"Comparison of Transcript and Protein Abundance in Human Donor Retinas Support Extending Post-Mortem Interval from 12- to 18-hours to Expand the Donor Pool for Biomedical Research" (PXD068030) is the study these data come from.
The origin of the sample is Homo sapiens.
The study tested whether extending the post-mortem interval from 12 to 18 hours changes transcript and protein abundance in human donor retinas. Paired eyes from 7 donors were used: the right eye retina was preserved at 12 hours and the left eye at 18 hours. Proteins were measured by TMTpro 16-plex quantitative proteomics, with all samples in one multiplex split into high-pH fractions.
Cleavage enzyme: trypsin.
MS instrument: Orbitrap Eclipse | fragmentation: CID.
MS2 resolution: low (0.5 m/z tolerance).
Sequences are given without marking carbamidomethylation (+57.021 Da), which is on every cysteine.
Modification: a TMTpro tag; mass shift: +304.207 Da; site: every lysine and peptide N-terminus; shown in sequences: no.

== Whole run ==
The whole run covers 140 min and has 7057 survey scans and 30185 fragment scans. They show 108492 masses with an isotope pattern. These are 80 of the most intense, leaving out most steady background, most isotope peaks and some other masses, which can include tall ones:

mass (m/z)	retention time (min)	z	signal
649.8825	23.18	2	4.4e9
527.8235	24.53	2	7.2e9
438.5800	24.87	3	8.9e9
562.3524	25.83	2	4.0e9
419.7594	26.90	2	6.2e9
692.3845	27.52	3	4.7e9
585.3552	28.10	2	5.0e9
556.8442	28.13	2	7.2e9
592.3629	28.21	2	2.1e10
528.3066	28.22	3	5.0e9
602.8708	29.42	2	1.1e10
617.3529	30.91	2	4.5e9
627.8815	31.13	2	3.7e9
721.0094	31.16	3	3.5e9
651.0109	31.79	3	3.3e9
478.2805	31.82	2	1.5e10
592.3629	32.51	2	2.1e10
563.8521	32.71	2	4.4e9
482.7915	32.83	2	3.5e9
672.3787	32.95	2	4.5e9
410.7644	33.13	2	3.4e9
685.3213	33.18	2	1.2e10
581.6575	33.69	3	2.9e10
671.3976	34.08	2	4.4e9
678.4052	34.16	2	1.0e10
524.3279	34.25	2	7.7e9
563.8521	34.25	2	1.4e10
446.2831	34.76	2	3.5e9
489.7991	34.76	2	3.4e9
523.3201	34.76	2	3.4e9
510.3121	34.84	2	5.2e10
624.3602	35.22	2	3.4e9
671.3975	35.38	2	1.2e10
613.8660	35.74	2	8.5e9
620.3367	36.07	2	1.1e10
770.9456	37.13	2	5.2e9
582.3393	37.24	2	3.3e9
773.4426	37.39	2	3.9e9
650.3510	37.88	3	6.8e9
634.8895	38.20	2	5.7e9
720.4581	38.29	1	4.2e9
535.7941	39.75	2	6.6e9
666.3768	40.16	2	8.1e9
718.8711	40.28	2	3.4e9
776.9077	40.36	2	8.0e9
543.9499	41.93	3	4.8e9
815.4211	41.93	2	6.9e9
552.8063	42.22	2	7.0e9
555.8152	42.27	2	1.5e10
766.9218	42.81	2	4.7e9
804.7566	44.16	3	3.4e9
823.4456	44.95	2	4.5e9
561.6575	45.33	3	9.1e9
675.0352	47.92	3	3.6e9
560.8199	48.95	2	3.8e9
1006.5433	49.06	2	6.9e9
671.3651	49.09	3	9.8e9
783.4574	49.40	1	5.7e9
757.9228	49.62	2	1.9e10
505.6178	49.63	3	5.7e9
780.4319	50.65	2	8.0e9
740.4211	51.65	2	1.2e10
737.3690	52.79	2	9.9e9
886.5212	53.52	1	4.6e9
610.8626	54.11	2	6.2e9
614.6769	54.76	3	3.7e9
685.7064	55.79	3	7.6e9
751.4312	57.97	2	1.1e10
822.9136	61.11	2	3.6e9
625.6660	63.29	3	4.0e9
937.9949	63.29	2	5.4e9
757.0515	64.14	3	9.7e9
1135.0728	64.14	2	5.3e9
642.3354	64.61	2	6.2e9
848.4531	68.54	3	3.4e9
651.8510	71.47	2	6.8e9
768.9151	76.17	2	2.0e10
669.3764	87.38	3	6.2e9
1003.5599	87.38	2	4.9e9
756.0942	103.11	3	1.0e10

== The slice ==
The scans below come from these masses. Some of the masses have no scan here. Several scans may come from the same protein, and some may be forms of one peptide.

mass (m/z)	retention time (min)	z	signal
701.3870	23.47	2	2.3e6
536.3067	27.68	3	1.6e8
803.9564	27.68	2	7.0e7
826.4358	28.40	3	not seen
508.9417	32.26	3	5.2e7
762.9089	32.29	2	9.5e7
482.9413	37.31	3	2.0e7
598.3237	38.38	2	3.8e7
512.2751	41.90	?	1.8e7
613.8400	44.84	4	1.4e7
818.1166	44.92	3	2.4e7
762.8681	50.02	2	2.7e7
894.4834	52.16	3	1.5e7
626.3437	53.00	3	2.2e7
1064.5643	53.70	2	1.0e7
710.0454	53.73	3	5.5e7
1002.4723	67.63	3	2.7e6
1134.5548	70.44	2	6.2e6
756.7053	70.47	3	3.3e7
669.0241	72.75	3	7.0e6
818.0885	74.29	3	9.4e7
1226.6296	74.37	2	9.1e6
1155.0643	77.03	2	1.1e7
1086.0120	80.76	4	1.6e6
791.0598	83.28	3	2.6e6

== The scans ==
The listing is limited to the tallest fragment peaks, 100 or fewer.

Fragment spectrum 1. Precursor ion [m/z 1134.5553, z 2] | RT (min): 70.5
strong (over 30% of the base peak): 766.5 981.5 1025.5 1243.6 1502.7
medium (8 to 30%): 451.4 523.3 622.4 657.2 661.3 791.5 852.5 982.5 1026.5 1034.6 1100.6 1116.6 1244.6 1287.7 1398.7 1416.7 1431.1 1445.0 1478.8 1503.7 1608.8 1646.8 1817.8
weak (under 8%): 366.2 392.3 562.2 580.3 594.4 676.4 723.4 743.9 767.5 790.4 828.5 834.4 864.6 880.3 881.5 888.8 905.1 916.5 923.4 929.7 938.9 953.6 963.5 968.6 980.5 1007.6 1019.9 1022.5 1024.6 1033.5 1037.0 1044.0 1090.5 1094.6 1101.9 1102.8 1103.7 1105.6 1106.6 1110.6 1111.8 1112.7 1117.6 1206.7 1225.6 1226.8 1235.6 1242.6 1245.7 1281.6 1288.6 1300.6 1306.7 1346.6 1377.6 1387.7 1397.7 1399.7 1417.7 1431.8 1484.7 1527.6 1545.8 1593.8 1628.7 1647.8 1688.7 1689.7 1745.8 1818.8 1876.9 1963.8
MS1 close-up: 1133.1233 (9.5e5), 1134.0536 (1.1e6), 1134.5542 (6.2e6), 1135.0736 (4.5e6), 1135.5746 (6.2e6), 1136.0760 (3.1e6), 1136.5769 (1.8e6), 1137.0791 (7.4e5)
Peptide matches:
1) SMVTEEFN[+0.9840]GSDWEK (prob. 0.99)
From: Centromere protein V (CENPV, Q7Z7K6)
What each peak is: {"b1": 392.3, "y1": 451.4, "b2": 523.3, "y2": 580.3, "a3": 594.4, "b3": 622.4, "b4": 723.4, "y3": 766.5, "y3 isotope": 767.5, "b5-18": 834.4, "b5": 852.5, "y4": 881.5, "a6": 953.6, "b6-18": 963.5, "y5": 968.6, "b6": 981.5, "b6 isotope": 982.5, "y6-18": 1007.6, "y6": 1025.5, "y6 isotope": 1026.5, "a7": 1100.6, "b7-18": 1110.6, "b8-18": 1225.6, "b8-18 isotope": 1226.8, "b8": 1243.6, "b8 isotope": 1244.6, "y8": 1287.7, "y8 isotope": 1288.6, "b9": 1300.6, "b10": 1387.7, "y9-18": 1398.7, "y9": 1416.7, "y9 isotope": 1417.7, "b11-18": 1484.7, "b11": 1502.7, "b11 isotope": 1503.7, "y10-18": 1527.6, "y10": 1545.8, "y11-18": 1628.7, "y11": 1646.8, "y11 isotope": 1647.8, "b12": 1688.7, "b12 isotope": 1689.7, "y12": 1745.8, "b13": 1817.8, "b13 isotope": 1818.8, "y13": 1876.9}

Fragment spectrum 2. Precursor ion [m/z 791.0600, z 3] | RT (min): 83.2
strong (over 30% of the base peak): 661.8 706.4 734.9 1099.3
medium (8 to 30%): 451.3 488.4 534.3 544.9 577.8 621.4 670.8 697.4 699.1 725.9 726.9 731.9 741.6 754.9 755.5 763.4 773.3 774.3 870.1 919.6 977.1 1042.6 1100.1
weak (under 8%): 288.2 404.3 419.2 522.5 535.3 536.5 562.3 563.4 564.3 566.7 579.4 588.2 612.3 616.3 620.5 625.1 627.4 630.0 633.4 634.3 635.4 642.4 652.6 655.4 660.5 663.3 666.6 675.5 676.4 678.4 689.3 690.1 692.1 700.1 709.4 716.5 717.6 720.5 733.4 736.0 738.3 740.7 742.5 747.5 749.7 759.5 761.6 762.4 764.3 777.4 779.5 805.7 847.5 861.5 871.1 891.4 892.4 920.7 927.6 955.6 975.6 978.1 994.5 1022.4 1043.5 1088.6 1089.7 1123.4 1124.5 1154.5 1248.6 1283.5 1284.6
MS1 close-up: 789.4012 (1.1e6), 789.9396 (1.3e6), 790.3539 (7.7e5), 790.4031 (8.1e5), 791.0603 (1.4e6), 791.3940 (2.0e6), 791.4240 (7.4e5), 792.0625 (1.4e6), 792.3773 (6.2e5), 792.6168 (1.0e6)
Peptide matches:
1) VSELNQLCTMEEVDMIR (prob. 0.90)
From: Dedicator of cytokinesis protein 10 (DOCK10, Q96BY6)
What each peak is: {"y2": 288.2, "b1": 404.3, "y3": 419.2, "b6^2+": 488.4, "y4": 534.3, "y4 isotope": 535.3, "b7^2+": 544.9, "y9^2+": 562.3, "b3": 620.5, "y11^2+": 699.1, "b10-18^2+": 731.9, "b4": 733.4, "y6": 762.4, "b5": 847.5, "b12^2+": 870.1, "y7": 891.4, "y7 isotope": 892.4, "b13^2+": 919.6, "b6": 975.6, "b14^2+": 977.1, "y8": 1022.4, "b15^2+": 1042.6, "b7": 1088.6, "b7 isotope": 1089.7, "b16^2+": 1099.3, "y9": 1123.4, "b8": 1248.6, "y10": 1283.5, "y10 isotope": 1284.6}

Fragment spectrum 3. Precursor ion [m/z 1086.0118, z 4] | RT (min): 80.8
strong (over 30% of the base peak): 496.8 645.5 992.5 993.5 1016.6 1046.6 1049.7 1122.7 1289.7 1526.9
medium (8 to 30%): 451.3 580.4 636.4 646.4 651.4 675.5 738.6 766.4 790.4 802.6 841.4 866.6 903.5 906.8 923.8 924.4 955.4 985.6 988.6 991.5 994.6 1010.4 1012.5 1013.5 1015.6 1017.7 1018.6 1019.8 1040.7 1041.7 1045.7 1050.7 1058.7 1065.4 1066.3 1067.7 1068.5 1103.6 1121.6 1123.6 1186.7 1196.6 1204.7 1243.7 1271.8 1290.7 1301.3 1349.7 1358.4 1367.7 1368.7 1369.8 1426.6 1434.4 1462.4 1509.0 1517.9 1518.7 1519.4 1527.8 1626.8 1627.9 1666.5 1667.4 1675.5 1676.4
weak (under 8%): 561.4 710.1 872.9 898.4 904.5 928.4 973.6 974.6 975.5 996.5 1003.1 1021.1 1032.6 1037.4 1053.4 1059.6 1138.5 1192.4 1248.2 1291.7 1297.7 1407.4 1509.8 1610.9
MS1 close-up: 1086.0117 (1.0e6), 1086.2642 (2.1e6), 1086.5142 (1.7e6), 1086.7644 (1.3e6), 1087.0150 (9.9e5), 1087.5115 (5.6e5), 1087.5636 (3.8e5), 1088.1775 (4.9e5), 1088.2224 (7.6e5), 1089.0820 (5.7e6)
Peptide matches:
1) QLEDILSTYCVDNNQGGPGEDGAQGEPAEPEDAEK (prob. 0.99)
From: Alpha-taxilin (TXLNA, P40222)
What each peak is: {"y1": 451.3, "y6^2+": 496.8, "y7^2+": 561.4, "y2": 580.4, "y9^2+": 645.5, "y3": 651.4, "y10^2+": 710.1, "y11^2+": 738.6, "y4": 766.4, "b4": 790.4, "y12^2+": 802.6, "y14^2+": 866.6, "b5": 903.5, "b5 isotope": 904.5, "y6-18": 974.6, "a6 or y16^2+": 988.6, "y6": 992.5, "y6 isotope": 993.5, "b6": 1016.6, "b6 isotope": 1017.7, "b15^2+": 1049.7, "y18^2+": 1065.4, "b7": 1103.6, "y7": 1121.6, "y20^2+": 1122.7, "y21^2+ or b8-18": 1186.7, "b8": 1204.7, "y22^2+": 1243.7, "b20^2+": 1248.2, "y9": 1289.7, "y9 isotope": 1290.7, "y24^2+": 1358.4, "b9": 1367.7, "b9 isotope": 1368.7, "b23^2+": 1369.8, "b25^2+": 1462.4, "b26-18^2+": 1517.9, "b26^2+": 1526.9, "b11": 1626.8, "b11 isotope": 1627.9, "b29^2+": 1675.5}

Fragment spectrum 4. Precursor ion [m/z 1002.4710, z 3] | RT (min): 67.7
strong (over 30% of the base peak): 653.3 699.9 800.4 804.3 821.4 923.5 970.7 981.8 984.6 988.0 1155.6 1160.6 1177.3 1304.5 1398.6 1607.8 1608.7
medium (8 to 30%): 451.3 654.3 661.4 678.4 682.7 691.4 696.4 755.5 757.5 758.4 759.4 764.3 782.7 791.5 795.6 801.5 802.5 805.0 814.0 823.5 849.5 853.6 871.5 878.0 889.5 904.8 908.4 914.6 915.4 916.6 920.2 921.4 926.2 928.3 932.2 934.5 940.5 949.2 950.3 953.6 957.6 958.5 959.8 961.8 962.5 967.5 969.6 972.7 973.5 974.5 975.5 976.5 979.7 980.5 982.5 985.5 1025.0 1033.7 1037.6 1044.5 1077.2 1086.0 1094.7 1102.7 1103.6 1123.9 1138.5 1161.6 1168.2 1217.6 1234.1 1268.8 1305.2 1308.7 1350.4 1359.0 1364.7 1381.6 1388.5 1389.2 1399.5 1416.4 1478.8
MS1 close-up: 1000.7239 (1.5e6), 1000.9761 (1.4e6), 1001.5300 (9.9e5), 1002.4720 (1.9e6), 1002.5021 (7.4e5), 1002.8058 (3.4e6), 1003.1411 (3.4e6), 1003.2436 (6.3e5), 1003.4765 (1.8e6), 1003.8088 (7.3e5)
Peptide matches:
1) DLYR[+0.9840]SGYGFNEPEQSR[+0.9840]FGGSYGGR (prob. 0.98)
From: DBIRD complex subunit ZNF326 (ZNF326, Q5BKZ1)
What each peak is: {"y7": 653.3, "y7 isotope": 654.3, "b3": 696.4, "y13^2+": 699.9, "y14^2+": 764.3, "y8": 800.4, "y8 isotope": 801.5, "b18^3+ or b11^2+": 804.3, "y15^2+": 821.4, "b4": 853.6, "y17^2+": 923.5, "b5": 940.5, "y9": 957.6, "b14^2+": 981.8, "y19^2+": 1033.7, "y10": 1044.5, "y20^2+": 1077.2, "y21^2+": 1155.6, "b7": 1160.6, "b7 isotope": 1161.6, "b17-18^2+": 1168.2, "b17^2+": 1177.3, "b8": 1217.6, "b19^2+": 1234.1, "b9": 1364.7, "y13": 1398.6, "y13 isotope": 1399.5, "b23^2+": 1416.4, "b10": 1478.8, "b11": 1607.8, "b11 isotope": 1608.7}

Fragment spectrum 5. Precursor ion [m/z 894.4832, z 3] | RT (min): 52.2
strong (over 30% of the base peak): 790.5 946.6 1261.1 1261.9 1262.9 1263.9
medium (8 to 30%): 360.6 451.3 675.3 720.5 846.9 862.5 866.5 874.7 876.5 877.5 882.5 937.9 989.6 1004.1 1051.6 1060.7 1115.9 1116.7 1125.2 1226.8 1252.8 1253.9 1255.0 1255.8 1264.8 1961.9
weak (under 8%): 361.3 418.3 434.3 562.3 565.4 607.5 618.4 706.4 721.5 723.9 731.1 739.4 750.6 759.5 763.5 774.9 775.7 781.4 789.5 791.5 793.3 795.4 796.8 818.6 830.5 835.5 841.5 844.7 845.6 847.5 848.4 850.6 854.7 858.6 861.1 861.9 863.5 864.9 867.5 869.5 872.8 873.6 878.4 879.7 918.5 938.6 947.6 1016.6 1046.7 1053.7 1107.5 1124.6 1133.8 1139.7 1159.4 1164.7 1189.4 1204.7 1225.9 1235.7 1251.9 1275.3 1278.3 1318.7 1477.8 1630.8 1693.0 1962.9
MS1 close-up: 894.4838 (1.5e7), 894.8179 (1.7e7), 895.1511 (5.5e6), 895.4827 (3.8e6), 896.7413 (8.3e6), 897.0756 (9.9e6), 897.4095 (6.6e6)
Peptide matches:
1) EQLDQAGSANQALSEDIRK (prob. 0.99)
From: Rootletin (CROCC, Q5TZA2)
What each peak is: {"y3^2+": 360.6, "y1": 451.3, "b2": 562.3, "y2": 607.5, "y8^2+": 618.4, "b3": 675.3, "y3": 720.5, "y3 isotope": 721.5, "b11^2+": 723.9, "y10^2+": 739.4, "b12^2+": 759.5, "y11^2+": 774.9, "b4": 790.5, "b4 isotope": 791.5, "y4": 835.5, "y13^2+": 846.9, "y14^2+": 882.5, "b5": 918.5, "y15-18^2+ or y15-17^2+": 937.9, "y15^2+": 946.6, "b6": 989.6, "y16^2+": 1004.1, "b7": 1046.7, "y6": 1051.6, "y17^2+": 1060.7, "y18-18^2+ or b18^2+": 1115.9, "y18^2+": 1124.6, "b8": 1133.8, "y7": 1164.7, "b9": 1204.7, "y8": 1235.7, "b10": 1318.7, "y10": 1477.8, "b13": 1630.8, "y13": 1693.0, "b16": 1961.9, "b16 isotope": 1962.9}

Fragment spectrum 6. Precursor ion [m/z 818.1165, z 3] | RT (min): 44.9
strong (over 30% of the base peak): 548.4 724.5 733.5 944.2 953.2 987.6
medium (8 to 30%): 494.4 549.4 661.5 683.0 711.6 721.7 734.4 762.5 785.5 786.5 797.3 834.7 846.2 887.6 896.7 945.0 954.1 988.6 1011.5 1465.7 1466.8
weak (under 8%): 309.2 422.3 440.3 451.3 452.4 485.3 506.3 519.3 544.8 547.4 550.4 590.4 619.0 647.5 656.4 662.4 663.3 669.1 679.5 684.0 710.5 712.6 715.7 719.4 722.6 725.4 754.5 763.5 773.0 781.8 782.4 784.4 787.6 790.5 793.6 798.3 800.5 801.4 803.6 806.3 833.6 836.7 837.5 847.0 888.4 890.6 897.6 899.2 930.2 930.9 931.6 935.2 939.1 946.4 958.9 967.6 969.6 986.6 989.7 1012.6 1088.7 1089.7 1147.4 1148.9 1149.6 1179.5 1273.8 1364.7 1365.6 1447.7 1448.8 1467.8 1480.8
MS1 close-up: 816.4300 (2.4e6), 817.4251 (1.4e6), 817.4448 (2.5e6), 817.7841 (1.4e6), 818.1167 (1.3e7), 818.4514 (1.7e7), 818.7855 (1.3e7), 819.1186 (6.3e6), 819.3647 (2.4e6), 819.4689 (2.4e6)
Peptide matches:
1) VN[+0.9840]HEPEPAGGATPGATLPK (prob. 0.95)
From: Myc box-dependent-interacting protein 1 (BIN1, O00499)
What each peak is: {"y1": 451.3, "y7^2+": 494.4, "b2": 519.3, "y8^2+": 544.8, "y2": 548.4, "y2 isotope": 549.4, "b9^2+": 619.0, "b3": 656.4, "y3": 661.5, "y3 isotope": 662.4, "b11^2+": 683.0, "y13^2+": 721.7, "b12-18^2+": 724.5, "b12^2+": 733.5, "y4": 762.5, "y4 isotope": 763.5, "b4": 785.5, "y5": 833.6, "y15^2+": 834.7, "b15^2+": 846.2, "b16-18^2+": 887.6, "y6": 890.6, "b16^2+": 896.7, "y16^2+": 899.2, "b17-18^2+": 944.2, "b17^2+": 953.2, "y17^2+": 967.6, "y7-18": 969.6, "y7": 987.6, "y7 isotope": 988.6, "b6": 1011.5, "b6 isotope": 1012.6, "y8": 1088.7, "y8 isotope": 1089.7, "b8": 1179.5, "y11": 1273.8, "b11": 1364.7, "b11 isotope": 1365.6, "b12-18": 1447.7, "b12-18 isotope": 1448.8, "b12": 1465.7, "b12 isotope": 1466.8}

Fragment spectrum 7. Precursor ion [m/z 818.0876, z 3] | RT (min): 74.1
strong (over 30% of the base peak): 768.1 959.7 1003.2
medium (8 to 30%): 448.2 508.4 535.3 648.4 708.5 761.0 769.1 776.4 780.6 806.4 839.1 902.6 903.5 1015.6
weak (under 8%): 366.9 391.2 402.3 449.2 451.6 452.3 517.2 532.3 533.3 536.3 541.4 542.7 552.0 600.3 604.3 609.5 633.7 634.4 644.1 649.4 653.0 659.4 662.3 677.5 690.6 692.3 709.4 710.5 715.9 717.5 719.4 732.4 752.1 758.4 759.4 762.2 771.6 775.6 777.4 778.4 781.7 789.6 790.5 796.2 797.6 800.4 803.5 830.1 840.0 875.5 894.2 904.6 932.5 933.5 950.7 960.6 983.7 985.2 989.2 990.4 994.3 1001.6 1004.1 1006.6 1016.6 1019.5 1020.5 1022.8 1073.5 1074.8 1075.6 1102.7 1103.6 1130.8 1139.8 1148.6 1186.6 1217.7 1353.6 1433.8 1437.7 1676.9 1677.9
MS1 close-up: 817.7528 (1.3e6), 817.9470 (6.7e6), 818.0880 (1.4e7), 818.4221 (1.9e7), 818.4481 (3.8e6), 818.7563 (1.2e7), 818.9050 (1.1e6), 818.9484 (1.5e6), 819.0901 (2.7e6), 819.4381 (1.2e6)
Peptide matches:
1) DLAQAVLSDSESGVQLSGSER (prob. 0.99)
From: Rootletin (CROCC, Q5TZA2)
What each peak is: {"y3": 391.2, "y4": 448.2, "y4 isotope": 449.2, "b7^2+": 508.4, "y5-18": 517.2, "y5": 535.3, "y5 isotope": 536.3, "y6": 648.4, "y6 isotope": 649.4, "b10^2+": 653.0, "b11-18^2+": 708.5, "b11^2+": 717.5, "y14^2+": 719.4, "b4": 732.4, "b12^2+": 761.0, "y7": 776.4, "y7 isotope": 777.4, "b13-18^2+": 780.6, "b13^2+": 789.6, "b5": 803.5, "b14^2+": 839.1, "y8": 875.5, "b6": 902.6, "b6 isotope": 903.5, "y9": 932.5, "y9 isotope": 933.5, "b16-18^2+": 950.7, "b16^2+": 959.7, "b17^2+": 1003.2, "b7": 1015.6, "b7 isotope": 1016.6, "y10": 1019.5, "y10 isotope": 1020.5, "b8": 1102.7, "y11": 1148.6, "b9": 1217.7, "b11": 1433.8, "y14": 1437.7, "b14": 1676.9, "b14 isotope": 1677.9}

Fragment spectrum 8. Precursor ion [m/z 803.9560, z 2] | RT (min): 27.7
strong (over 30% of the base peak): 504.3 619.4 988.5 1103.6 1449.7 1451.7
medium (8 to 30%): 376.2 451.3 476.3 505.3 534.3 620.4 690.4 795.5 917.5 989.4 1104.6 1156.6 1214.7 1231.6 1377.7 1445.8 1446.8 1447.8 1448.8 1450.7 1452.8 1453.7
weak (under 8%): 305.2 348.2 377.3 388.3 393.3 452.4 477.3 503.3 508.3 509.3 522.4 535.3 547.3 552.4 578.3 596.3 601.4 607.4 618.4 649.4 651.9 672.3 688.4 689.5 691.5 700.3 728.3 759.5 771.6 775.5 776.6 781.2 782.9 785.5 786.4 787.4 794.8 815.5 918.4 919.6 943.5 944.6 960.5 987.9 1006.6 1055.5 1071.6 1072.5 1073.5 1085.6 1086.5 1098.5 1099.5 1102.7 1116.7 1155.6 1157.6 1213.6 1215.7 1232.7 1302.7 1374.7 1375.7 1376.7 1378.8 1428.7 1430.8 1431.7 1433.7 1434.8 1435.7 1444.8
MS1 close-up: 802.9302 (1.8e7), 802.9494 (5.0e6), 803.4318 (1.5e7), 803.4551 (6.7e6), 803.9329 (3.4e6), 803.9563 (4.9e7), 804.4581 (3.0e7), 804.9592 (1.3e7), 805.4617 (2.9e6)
Peptide matches:
1) AQPSDNAPAK (prob. 0.99)
From: Myc box-dependent-interacting protein 1 (BIN1, O00499)
What each peak is: {"a1": 348.2, "b1": 376.2, "b1 isotope": 377.3, "y1": 451.3, "y1 isotope": 452.4, "a2": 476.3, "b2": 504.3, "y2": 522.4, "y8^2+": 552.4, "y3": 619.4, "y3 isotope": 620.4, "y4-18": 672.3, "b4": 688.4, "b4 isotope": 689.5, "y4": 690.4, "y4 isotope": 691.5, "b6": 917.5, "b6 isotope": 918.4, "y6": 919.6, "a7": 960.5, "b7": 988.5, "b7 isotope": 989.4, "y7": 1006.6, "y8-17": 1086.5, "y8": 1103.6, "y8 isotope": 1104.6, "b9": 1156.6, "b9 isotope": 1157.6, "y9-18": 1213.6, "y9-17": 1214.7, "y9-17 isotope": 1215.7, "y9": 1231.6, "y9 isotope": 1232.7}

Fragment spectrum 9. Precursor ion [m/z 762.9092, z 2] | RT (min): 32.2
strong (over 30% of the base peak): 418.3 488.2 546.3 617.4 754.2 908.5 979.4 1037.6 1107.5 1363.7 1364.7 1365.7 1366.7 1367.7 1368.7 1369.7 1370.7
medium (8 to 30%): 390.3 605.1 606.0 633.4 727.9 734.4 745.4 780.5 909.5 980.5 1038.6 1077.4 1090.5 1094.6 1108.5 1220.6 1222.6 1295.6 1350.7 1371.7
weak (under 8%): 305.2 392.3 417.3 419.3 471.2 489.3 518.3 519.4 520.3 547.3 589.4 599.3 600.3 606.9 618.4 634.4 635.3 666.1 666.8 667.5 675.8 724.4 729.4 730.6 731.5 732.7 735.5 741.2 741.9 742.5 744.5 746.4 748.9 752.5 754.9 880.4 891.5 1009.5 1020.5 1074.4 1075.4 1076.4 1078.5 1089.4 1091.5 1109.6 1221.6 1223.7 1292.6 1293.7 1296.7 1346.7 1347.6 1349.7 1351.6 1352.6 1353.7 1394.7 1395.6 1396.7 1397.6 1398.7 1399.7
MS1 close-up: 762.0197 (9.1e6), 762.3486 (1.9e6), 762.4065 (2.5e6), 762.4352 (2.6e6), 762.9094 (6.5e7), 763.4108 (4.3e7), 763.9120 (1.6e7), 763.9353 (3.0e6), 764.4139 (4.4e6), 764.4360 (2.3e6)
Peptide matches:
1) LQAYQEGQQR (prob. 0.99)
From: Rootletin (CROCC, Q5TZA2)
What each peak is: {"a1": 390.3, "b1": 418.3, "b1 isotope": 419.3, "y4-17": 471.2, "y4": 488.2, "y4 isotope": 489.3, "a2": 518.3, "b2": 546.3, "b2 isotope": 547.3, "a3": 589.4, "b3 or y5": 617.4, "y6": 745.4, "y6 isotope": 746.4, "a4": 752.5, "precursor-18^2+": 754.2, "b4": 780.5, "b5-17": 891.5, "y7": 908.5, "y7 isotope": 909.5, "y8": 979.4, "y8 isotope": 980.5, "b6-17": 1020.5, "b6": 1037.6, "b6 isotope": 1038.6, "y9-18": 1089.4, "y9-17": 1090.5, "y9-17 isotope": 1091.5, "b7": 1094.6, "y9": 1107.5, "y9 isotope": 1108.5, "b8": 1222.6, "b8 isotope": 1223.7, "b9": 1350.7, "b9 isotope": 1351.6}

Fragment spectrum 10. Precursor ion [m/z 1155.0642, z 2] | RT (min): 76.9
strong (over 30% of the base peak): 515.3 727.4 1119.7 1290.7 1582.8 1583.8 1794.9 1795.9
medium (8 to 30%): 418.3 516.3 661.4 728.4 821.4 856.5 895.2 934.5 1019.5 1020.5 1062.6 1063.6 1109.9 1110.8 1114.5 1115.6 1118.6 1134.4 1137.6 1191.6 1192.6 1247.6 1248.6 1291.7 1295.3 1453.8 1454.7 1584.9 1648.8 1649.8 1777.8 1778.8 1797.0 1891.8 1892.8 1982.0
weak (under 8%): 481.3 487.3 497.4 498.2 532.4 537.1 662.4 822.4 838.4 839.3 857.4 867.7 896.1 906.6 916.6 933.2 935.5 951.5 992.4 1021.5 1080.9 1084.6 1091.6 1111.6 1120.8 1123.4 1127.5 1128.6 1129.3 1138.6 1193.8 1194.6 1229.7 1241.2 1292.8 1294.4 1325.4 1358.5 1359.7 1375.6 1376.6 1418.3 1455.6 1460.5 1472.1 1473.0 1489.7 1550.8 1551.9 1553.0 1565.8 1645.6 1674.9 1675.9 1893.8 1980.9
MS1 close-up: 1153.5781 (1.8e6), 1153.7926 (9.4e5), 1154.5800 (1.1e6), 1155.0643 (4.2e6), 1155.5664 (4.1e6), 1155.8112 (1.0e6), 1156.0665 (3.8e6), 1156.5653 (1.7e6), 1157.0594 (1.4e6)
Peptide matches:
1) LNECLQEVYEPDWPGR (prob. 0.99)
From: Myc box-dependent-interacting protein 1 (BIN1, O00499)
What each peak is: {"b1": 418.3, "y4-18": 497.4, "y4-17": 498.2, "y4": 515.3, "y4 isotope": 516.3, "b2": 532.4, "b3": 661.4, "b3 isotope": 662.4, "y6": 727.4, "y6 isotope": 728.4, "b4": 821.4, "b4 isotope": 822.4, "y7-18": 838.4, "y7-17": 839.3, "y7": 856.5, "y7 isotope": 857.4, "a5": 906.6, "b5-18": 916.6, "b5": 934.5, "b5 isotope": 935.5, "y8": 1019.5, "y8 isotope": 1020.5, "b6": 1062.6, "b6 isotope": 1063.6, "y9": 1118.6, "b7": 1191.6, "b7 isotope": 1192.6, "y10-18": 1229.7, "y10": 1247.6, "y10 isotope": 1248.6, "b8": 1290.7, "b8 isotope": 1291.7, "y11": 1375.6, "y11 isotope": 1376.6, "b9": 1453.8, "b9 isotope": 1454.7, "b10-17": 1565.8, "b10": 1582.8, "b10 isotope": 1583.8, "y13": 1648.8, "y13 isotope": 1649.8, "y14": 1777.8, "y14 isotope": 1778.8, "b12": 1794.9, "b12 isotope": 1795.9, "y15": 1891.8, "y15 isotope": 1892.8, "b13": 1980.9, "b13 isotope": 1982.0}

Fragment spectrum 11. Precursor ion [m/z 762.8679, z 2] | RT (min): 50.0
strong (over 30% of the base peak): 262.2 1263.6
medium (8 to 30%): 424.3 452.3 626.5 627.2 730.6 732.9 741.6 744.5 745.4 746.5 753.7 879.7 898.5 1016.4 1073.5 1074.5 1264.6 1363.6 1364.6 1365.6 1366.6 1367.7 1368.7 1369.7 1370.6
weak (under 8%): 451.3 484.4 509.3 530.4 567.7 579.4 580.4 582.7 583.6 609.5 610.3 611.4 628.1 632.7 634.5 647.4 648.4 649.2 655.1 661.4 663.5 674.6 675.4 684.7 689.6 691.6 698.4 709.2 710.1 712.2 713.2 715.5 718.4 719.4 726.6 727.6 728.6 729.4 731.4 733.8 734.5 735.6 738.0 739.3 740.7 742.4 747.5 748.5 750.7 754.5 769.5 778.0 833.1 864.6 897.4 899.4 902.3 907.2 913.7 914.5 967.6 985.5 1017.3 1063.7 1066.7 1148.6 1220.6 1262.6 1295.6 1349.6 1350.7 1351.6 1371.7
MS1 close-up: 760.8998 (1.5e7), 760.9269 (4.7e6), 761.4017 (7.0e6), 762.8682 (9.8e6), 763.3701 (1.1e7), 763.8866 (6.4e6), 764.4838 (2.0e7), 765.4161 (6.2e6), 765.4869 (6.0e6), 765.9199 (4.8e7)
Peptide matches:
1) FGPYESYDSR (prob. 0.99)
From: DBIRD complex subunit ZNF326 (ZNF326, Q5BKZ1)
What each peak is: {"y2": 262.2, "a1": 424.3, "b1": 452.3, "y5": 627.2, "y5 isotope": 628.1, "y6-17": 739.3, "precursor-18^2+": 753.7, "b4": 769.5, "b5": 898.5, "b5 isotope": 899.4, "b6-18": 967.6, "b6": 985.5, "y8": 1016.4, "y8 isotope": 1017.3, "y9": 1073.5, "y9 isotope": 1074.5, "b7": 1148.6, "b8": 1263.6, "b8 isotope": 1264.6, "b9": 1350.7, "b9 isotope": 1351.6}

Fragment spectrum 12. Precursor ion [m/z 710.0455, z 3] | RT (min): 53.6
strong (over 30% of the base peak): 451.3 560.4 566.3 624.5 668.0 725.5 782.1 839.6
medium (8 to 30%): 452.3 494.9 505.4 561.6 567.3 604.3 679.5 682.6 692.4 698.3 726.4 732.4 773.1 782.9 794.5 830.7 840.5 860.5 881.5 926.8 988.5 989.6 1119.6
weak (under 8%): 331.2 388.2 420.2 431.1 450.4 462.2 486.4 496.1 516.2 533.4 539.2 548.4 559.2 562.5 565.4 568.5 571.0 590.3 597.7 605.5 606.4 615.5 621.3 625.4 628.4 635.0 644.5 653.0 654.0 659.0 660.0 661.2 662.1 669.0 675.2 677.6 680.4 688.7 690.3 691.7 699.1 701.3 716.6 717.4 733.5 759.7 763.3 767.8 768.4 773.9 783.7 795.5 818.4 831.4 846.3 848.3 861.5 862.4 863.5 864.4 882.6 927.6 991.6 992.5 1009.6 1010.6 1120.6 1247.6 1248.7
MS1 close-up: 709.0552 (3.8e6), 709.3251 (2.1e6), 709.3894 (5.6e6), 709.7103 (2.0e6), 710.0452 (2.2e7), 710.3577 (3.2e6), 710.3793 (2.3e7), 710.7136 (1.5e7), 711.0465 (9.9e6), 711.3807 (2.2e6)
Peptide matches:
1) DLAQQQMQSDLDK (prob. 0.99)
From: Rootletin (CROCC, Q5TZA2)
What each peak is: {"b1": 420.2, "y1": 451.3, "y1 isotope": 452.3, "b6^2+": 494.9, "y6^2+ or a2": 505.4, "b2": 533.4, "y2-18": 548.4, "b7^2+": 560.4, "y2": 566.3, "y2 isotope": 567.3, "b3": 604.3, "b3 isotope": 605.5, "b8^2+": 624.5, "b9^2+": 668.0, "y3": 679.5, "y3 isotope": 680.4, "b10^2+": 725.5, "b4": 732.4, "b4 isotope": 733.5, "b11-18^2+": 773.1, "b11^2+": 782.1, "y4": 794.5, "y4 isotope": 795.5, "b12^2+": 839.6, "b5": 860.5, "b5 isotope": 861.5, "y5-18": 863.5, "y5-18 isotope": 864.4, "y5": 881.5, "y5 isotope": 882.6, "b6": 988.5, "b6 isotope": 989.6, "y6": 1009.6, "y6 isotope": 1010.6, "b7": 1119.6, "b7 isotope": 1120.6, "b8": 1247.6, "b8 isotope": 1248.7}

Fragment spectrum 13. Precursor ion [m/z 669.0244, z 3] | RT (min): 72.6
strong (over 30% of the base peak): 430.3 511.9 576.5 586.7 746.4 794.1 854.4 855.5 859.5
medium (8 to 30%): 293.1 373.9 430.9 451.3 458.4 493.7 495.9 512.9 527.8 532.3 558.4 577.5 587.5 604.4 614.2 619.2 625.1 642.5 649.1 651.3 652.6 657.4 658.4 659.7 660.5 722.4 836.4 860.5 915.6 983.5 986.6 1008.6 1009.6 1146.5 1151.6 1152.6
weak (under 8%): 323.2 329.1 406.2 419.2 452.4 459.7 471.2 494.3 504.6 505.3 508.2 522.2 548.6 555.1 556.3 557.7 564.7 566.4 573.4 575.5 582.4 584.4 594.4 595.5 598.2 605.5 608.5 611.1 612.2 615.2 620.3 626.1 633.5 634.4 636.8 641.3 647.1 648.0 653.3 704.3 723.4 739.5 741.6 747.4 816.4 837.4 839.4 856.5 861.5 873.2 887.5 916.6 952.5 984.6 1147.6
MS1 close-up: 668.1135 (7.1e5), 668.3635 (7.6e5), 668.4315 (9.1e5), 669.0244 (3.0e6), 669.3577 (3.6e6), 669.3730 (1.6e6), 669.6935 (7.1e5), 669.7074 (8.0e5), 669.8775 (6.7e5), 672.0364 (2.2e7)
Peptide matches:
1) AEVAAIYEPPQIGTQN (prob. 0.99)
From: Nuclear protein localization protein 4 homolog (NPLOC4, Q8TAT6)
What each peak is: {"b5^2+": 373.9, "y4": 419.2, "b6^2+": 430.3, "b2": 505.3, "b7^2+": 511.9, "y5": 532.3, "b8^2+ or a3": 576.5, "b3": 604.4, "b9^2+": 625.1, "b4-18": 657.4, "b5": 746.4, "b5 isotope": 747.4, "b12^2+": 794.1, "y8-18": 836.4, "y8": 854.4, "y8 isotope": 855.5, "b6": 859.5, "b6 isotope": 860.5, "y9": 983.5, "y9 isotope": 984.6, "y10": 1146.5, "b8": 1151.6, "b8 isotope": 1152.6}

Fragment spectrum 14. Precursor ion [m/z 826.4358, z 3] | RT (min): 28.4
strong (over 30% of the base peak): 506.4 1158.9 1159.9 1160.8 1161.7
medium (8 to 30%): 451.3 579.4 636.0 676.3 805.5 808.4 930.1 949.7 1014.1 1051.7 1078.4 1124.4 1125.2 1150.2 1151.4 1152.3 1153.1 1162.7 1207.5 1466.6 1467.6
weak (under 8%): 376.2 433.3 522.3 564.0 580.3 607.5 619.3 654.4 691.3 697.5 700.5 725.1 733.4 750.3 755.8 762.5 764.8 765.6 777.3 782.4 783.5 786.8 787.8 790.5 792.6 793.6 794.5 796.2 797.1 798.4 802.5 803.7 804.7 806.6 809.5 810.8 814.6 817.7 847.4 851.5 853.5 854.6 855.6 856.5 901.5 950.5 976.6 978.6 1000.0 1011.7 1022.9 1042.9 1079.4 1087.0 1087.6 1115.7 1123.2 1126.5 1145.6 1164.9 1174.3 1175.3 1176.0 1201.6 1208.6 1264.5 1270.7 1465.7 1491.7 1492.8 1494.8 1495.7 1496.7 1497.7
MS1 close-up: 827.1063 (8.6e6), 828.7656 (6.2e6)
Peptide matches:
1) AGGEGGSEEEGSDKGAK (prob. 0.99)
From: Neurofilament medium polypeptide (NEFM, P07197)
What each peak is: {"b1": 376.2, "y1": 451.3, "y4^2+": 506.4, "y2": 522.3, "y3": 579.4, "y3 isotope": 580.3, "b4": 619.3, "y7^2+": 636.0, "b5": 676.3, "y8^2+": 700.5, "b6": 733.4, "y12^2+": 901.5, "y13^2+": 930.1, "b15^2+": 978.6, "y4": 1011.7, "b16^2+ or y15-18^2+": 1014.1, "y16^2+": 1051.7, "b9": 1078.4, "b9 isotope": 1079.4, "b10": 1207.5, "b10 isotope": 1208.6, "b11": 1264.5, "y7": 1270.7, "b13": 1466.6, "b13 isotope": 1467.6}

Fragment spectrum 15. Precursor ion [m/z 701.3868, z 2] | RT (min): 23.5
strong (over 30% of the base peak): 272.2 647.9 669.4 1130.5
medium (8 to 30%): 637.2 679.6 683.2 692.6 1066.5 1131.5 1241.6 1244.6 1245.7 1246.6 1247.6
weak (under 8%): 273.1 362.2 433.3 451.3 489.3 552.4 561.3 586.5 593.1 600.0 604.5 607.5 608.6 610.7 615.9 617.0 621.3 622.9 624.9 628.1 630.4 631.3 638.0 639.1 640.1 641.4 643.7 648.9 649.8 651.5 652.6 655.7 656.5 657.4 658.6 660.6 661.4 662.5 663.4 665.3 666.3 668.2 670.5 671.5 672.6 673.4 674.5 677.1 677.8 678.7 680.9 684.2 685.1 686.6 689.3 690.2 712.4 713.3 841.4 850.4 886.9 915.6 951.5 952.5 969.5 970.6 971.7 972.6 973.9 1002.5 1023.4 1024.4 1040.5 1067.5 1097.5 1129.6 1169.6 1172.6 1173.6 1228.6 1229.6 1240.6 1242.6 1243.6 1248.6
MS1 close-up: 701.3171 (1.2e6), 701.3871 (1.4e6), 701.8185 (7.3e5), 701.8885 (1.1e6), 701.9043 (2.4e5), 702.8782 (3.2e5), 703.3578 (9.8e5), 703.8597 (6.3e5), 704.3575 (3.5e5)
Peptide matches:
1) GAQECTK (prob. 0.90)
From: Phosphatidylinositol 4,5-bisphosphate 3-kinase catalytic subunit alpha isoform (PIK3CA, P42336)
What each peak is: {"y1": 451.3, "y2": 552.4, "b3": 561.3, "b4": 690.2, "precursor-18^2+": 692.6, "y3": 712.4, "y3 isotope": 713.3, "y4": 841.4, "y5": 969.5, "y5 isotope": 970.6, "y6-17": 1023.4, "y6-17 isotope": 1024.4}

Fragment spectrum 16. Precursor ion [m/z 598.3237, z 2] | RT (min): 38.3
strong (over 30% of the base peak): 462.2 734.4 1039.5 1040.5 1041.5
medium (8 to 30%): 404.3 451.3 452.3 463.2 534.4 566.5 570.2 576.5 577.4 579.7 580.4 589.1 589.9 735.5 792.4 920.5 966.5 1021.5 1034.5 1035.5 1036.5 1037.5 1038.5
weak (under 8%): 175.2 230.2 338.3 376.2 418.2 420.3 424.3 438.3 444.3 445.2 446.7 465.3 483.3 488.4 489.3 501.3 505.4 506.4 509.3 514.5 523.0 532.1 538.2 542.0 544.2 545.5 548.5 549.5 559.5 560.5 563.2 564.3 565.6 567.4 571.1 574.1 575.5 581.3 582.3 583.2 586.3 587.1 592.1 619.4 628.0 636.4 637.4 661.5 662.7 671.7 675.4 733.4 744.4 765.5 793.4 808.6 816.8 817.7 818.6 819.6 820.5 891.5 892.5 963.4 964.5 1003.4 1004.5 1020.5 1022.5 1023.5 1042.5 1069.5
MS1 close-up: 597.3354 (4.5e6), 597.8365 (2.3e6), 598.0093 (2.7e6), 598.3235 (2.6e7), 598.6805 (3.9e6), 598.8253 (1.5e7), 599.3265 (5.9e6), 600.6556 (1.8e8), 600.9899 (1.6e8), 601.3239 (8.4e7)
Peptide matches:
1) VTNDWTR (prob. 0.98)
From: Rootletin (CROCC, Q5TZA2)
What each peak is: {"y1": 175.2, "a1": 376.2, "b1": 404.3, "y3-17": 445.2, "y3": 462.2, "y3 isotope": 463.2, "b2": 505.4, "precursor-18^2+": 589.1, "b3": 619.4, "b4": 734.4, "b4 isotope": 735.5, "y6": 792.4, "y6 isotope": 793.4, "b5": 920.5, "b6-18": 1003.4, "b6-17": 1004.5, "b6": 1021.5, "b6 isotope": 1022.5}

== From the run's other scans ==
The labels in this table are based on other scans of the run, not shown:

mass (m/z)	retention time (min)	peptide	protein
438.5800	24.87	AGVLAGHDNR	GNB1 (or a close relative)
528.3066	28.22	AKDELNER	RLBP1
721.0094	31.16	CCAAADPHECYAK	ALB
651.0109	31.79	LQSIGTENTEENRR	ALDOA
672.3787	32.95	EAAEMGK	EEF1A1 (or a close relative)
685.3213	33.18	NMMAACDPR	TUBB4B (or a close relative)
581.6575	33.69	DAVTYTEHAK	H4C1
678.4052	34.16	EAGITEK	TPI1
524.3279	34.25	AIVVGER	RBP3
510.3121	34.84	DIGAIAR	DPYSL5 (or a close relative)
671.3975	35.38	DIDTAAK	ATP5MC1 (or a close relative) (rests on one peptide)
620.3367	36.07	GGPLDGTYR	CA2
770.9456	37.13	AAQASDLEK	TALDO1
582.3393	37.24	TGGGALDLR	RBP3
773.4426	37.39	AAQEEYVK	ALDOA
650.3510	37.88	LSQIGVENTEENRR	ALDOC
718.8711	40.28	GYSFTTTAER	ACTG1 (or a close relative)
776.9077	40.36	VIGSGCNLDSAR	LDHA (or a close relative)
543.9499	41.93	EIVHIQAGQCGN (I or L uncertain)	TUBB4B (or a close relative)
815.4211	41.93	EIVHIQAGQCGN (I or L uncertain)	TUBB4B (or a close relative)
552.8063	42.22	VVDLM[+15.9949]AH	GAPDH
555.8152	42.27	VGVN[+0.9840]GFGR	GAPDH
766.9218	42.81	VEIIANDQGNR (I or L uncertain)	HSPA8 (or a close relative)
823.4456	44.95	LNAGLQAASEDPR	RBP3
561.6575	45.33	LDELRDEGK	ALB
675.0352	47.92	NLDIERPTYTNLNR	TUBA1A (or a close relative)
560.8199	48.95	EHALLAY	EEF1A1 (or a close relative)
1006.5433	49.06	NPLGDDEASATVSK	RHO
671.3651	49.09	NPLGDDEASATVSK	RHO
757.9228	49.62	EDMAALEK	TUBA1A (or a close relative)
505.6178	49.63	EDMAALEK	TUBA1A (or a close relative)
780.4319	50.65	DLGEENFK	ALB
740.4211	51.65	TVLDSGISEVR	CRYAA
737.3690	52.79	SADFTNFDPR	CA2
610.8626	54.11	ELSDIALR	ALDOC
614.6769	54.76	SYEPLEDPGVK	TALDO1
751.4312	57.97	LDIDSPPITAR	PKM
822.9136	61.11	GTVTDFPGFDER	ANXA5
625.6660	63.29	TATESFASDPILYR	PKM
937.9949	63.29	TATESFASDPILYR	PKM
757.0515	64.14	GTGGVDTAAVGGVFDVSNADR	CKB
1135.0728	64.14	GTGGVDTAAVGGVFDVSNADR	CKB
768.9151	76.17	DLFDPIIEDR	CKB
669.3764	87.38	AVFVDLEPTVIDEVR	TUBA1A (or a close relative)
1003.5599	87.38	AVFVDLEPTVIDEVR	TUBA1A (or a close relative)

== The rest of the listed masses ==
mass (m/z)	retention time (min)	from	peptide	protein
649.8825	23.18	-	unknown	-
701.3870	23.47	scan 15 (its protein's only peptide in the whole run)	GAQECTK	PIK3CA (rests on one peptide)
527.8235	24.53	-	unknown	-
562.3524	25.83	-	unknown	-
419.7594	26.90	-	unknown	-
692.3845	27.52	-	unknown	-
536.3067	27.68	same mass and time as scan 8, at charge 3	AQPSDNAPAK	BIN1
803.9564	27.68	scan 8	AQPSDNAPAK	BIN1
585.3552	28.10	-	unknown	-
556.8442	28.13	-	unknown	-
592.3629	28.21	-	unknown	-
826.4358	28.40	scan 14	AGGEGGSEEEGSDKGAK	NEFM
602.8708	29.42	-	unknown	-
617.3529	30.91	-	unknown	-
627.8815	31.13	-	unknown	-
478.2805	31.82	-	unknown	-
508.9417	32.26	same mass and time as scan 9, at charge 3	LQAYQEGQQR	CROCC
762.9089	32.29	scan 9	LQAYQEGQQR	CROCC
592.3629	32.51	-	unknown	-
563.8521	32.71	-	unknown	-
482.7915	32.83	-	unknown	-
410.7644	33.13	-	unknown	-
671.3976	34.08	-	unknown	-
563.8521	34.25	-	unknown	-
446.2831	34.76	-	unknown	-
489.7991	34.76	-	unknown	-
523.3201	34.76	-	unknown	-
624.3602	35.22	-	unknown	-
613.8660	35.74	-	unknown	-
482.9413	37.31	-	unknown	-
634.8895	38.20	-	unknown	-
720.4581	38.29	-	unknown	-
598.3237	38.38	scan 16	VTNDWTR	CROCC
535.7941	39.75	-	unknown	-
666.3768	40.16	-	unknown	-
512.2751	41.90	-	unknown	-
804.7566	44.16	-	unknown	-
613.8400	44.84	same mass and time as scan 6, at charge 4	VN[+0.9840]HEPEPAGGATPGATLPK	BIN1
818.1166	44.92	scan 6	VN[+0.9840]HEPEPAGGATPGATLPK	BIN1
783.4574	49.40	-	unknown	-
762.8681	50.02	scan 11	FGPYESYDSR	ZNF326
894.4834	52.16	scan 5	EQLDQAGSANQALSEDIRK	CROCC
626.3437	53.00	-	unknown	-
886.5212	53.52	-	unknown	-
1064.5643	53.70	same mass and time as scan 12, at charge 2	DLAQQQMQSDLDK	CROCC
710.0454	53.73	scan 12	DLAQQQMQSDLDK	CROCC
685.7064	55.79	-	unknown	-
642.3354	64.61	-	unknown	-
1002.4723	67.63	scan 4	DLYR[+0.9840]SGYGFNEPEQSR[+0.9840]FGGSYGGR	ZNF326
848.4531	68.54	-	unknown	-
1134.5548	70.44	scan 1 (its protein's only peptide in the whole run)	SMVTEEFN[+0.9840]GSDWEK	CENPV (rests on one peptide)
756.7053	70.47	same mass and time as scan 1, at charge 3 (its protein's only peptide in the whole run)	SMVTEEFN[+0.9840]GSDWEK	CENPV (rests on one peptide)
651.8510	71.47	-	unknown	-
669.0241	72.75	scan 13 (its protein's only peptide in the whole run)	AEVAAIYEPPQIGTQN	NPLOC4 (rests on one peptide)
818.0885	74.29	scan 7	DLAQAVLSDSESGVQLSGSER	CROCC
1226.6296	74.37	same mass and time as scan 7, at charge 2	DLAQAVLSDSESGVQLSGSER	CROCC
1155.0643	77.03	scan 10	LNECLQEVYEPDWPGR	BIN1
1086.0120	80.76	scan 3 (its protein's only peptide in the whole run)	QLEDILSTYCVDNNQGGPGEDGAQGEPAEPEDAEK	TXLNA (rests on one peptide)
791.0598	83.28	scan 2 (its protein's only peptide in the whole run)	VSELNQLCTMEEVDMIR	DOCK10 (rests on one peptide)
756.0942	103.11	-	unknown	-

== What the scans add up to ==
- Scans 4 and 11: 2 peptides of DBIRD complex subunit ZNF326 (ZNF326, Q5BKZ1). These scans cover residues 71-80 and 87-110 of its 582 residues.
- Scans 5, 7, 9, 12 and 16: 5 peptides of Rootletin (CROCC, Q5TZA2). These scans cover residues 159-168, 241-266, 380-392 and 455-475 of its 2017 residues.
- Scans 6, 8 and 10: 3 peptides of Myc box-dependent-interacting protein 1 (BIN1, O00499). These scans cover residues 82-97, 283-292 and 312-330 of its 593 residues.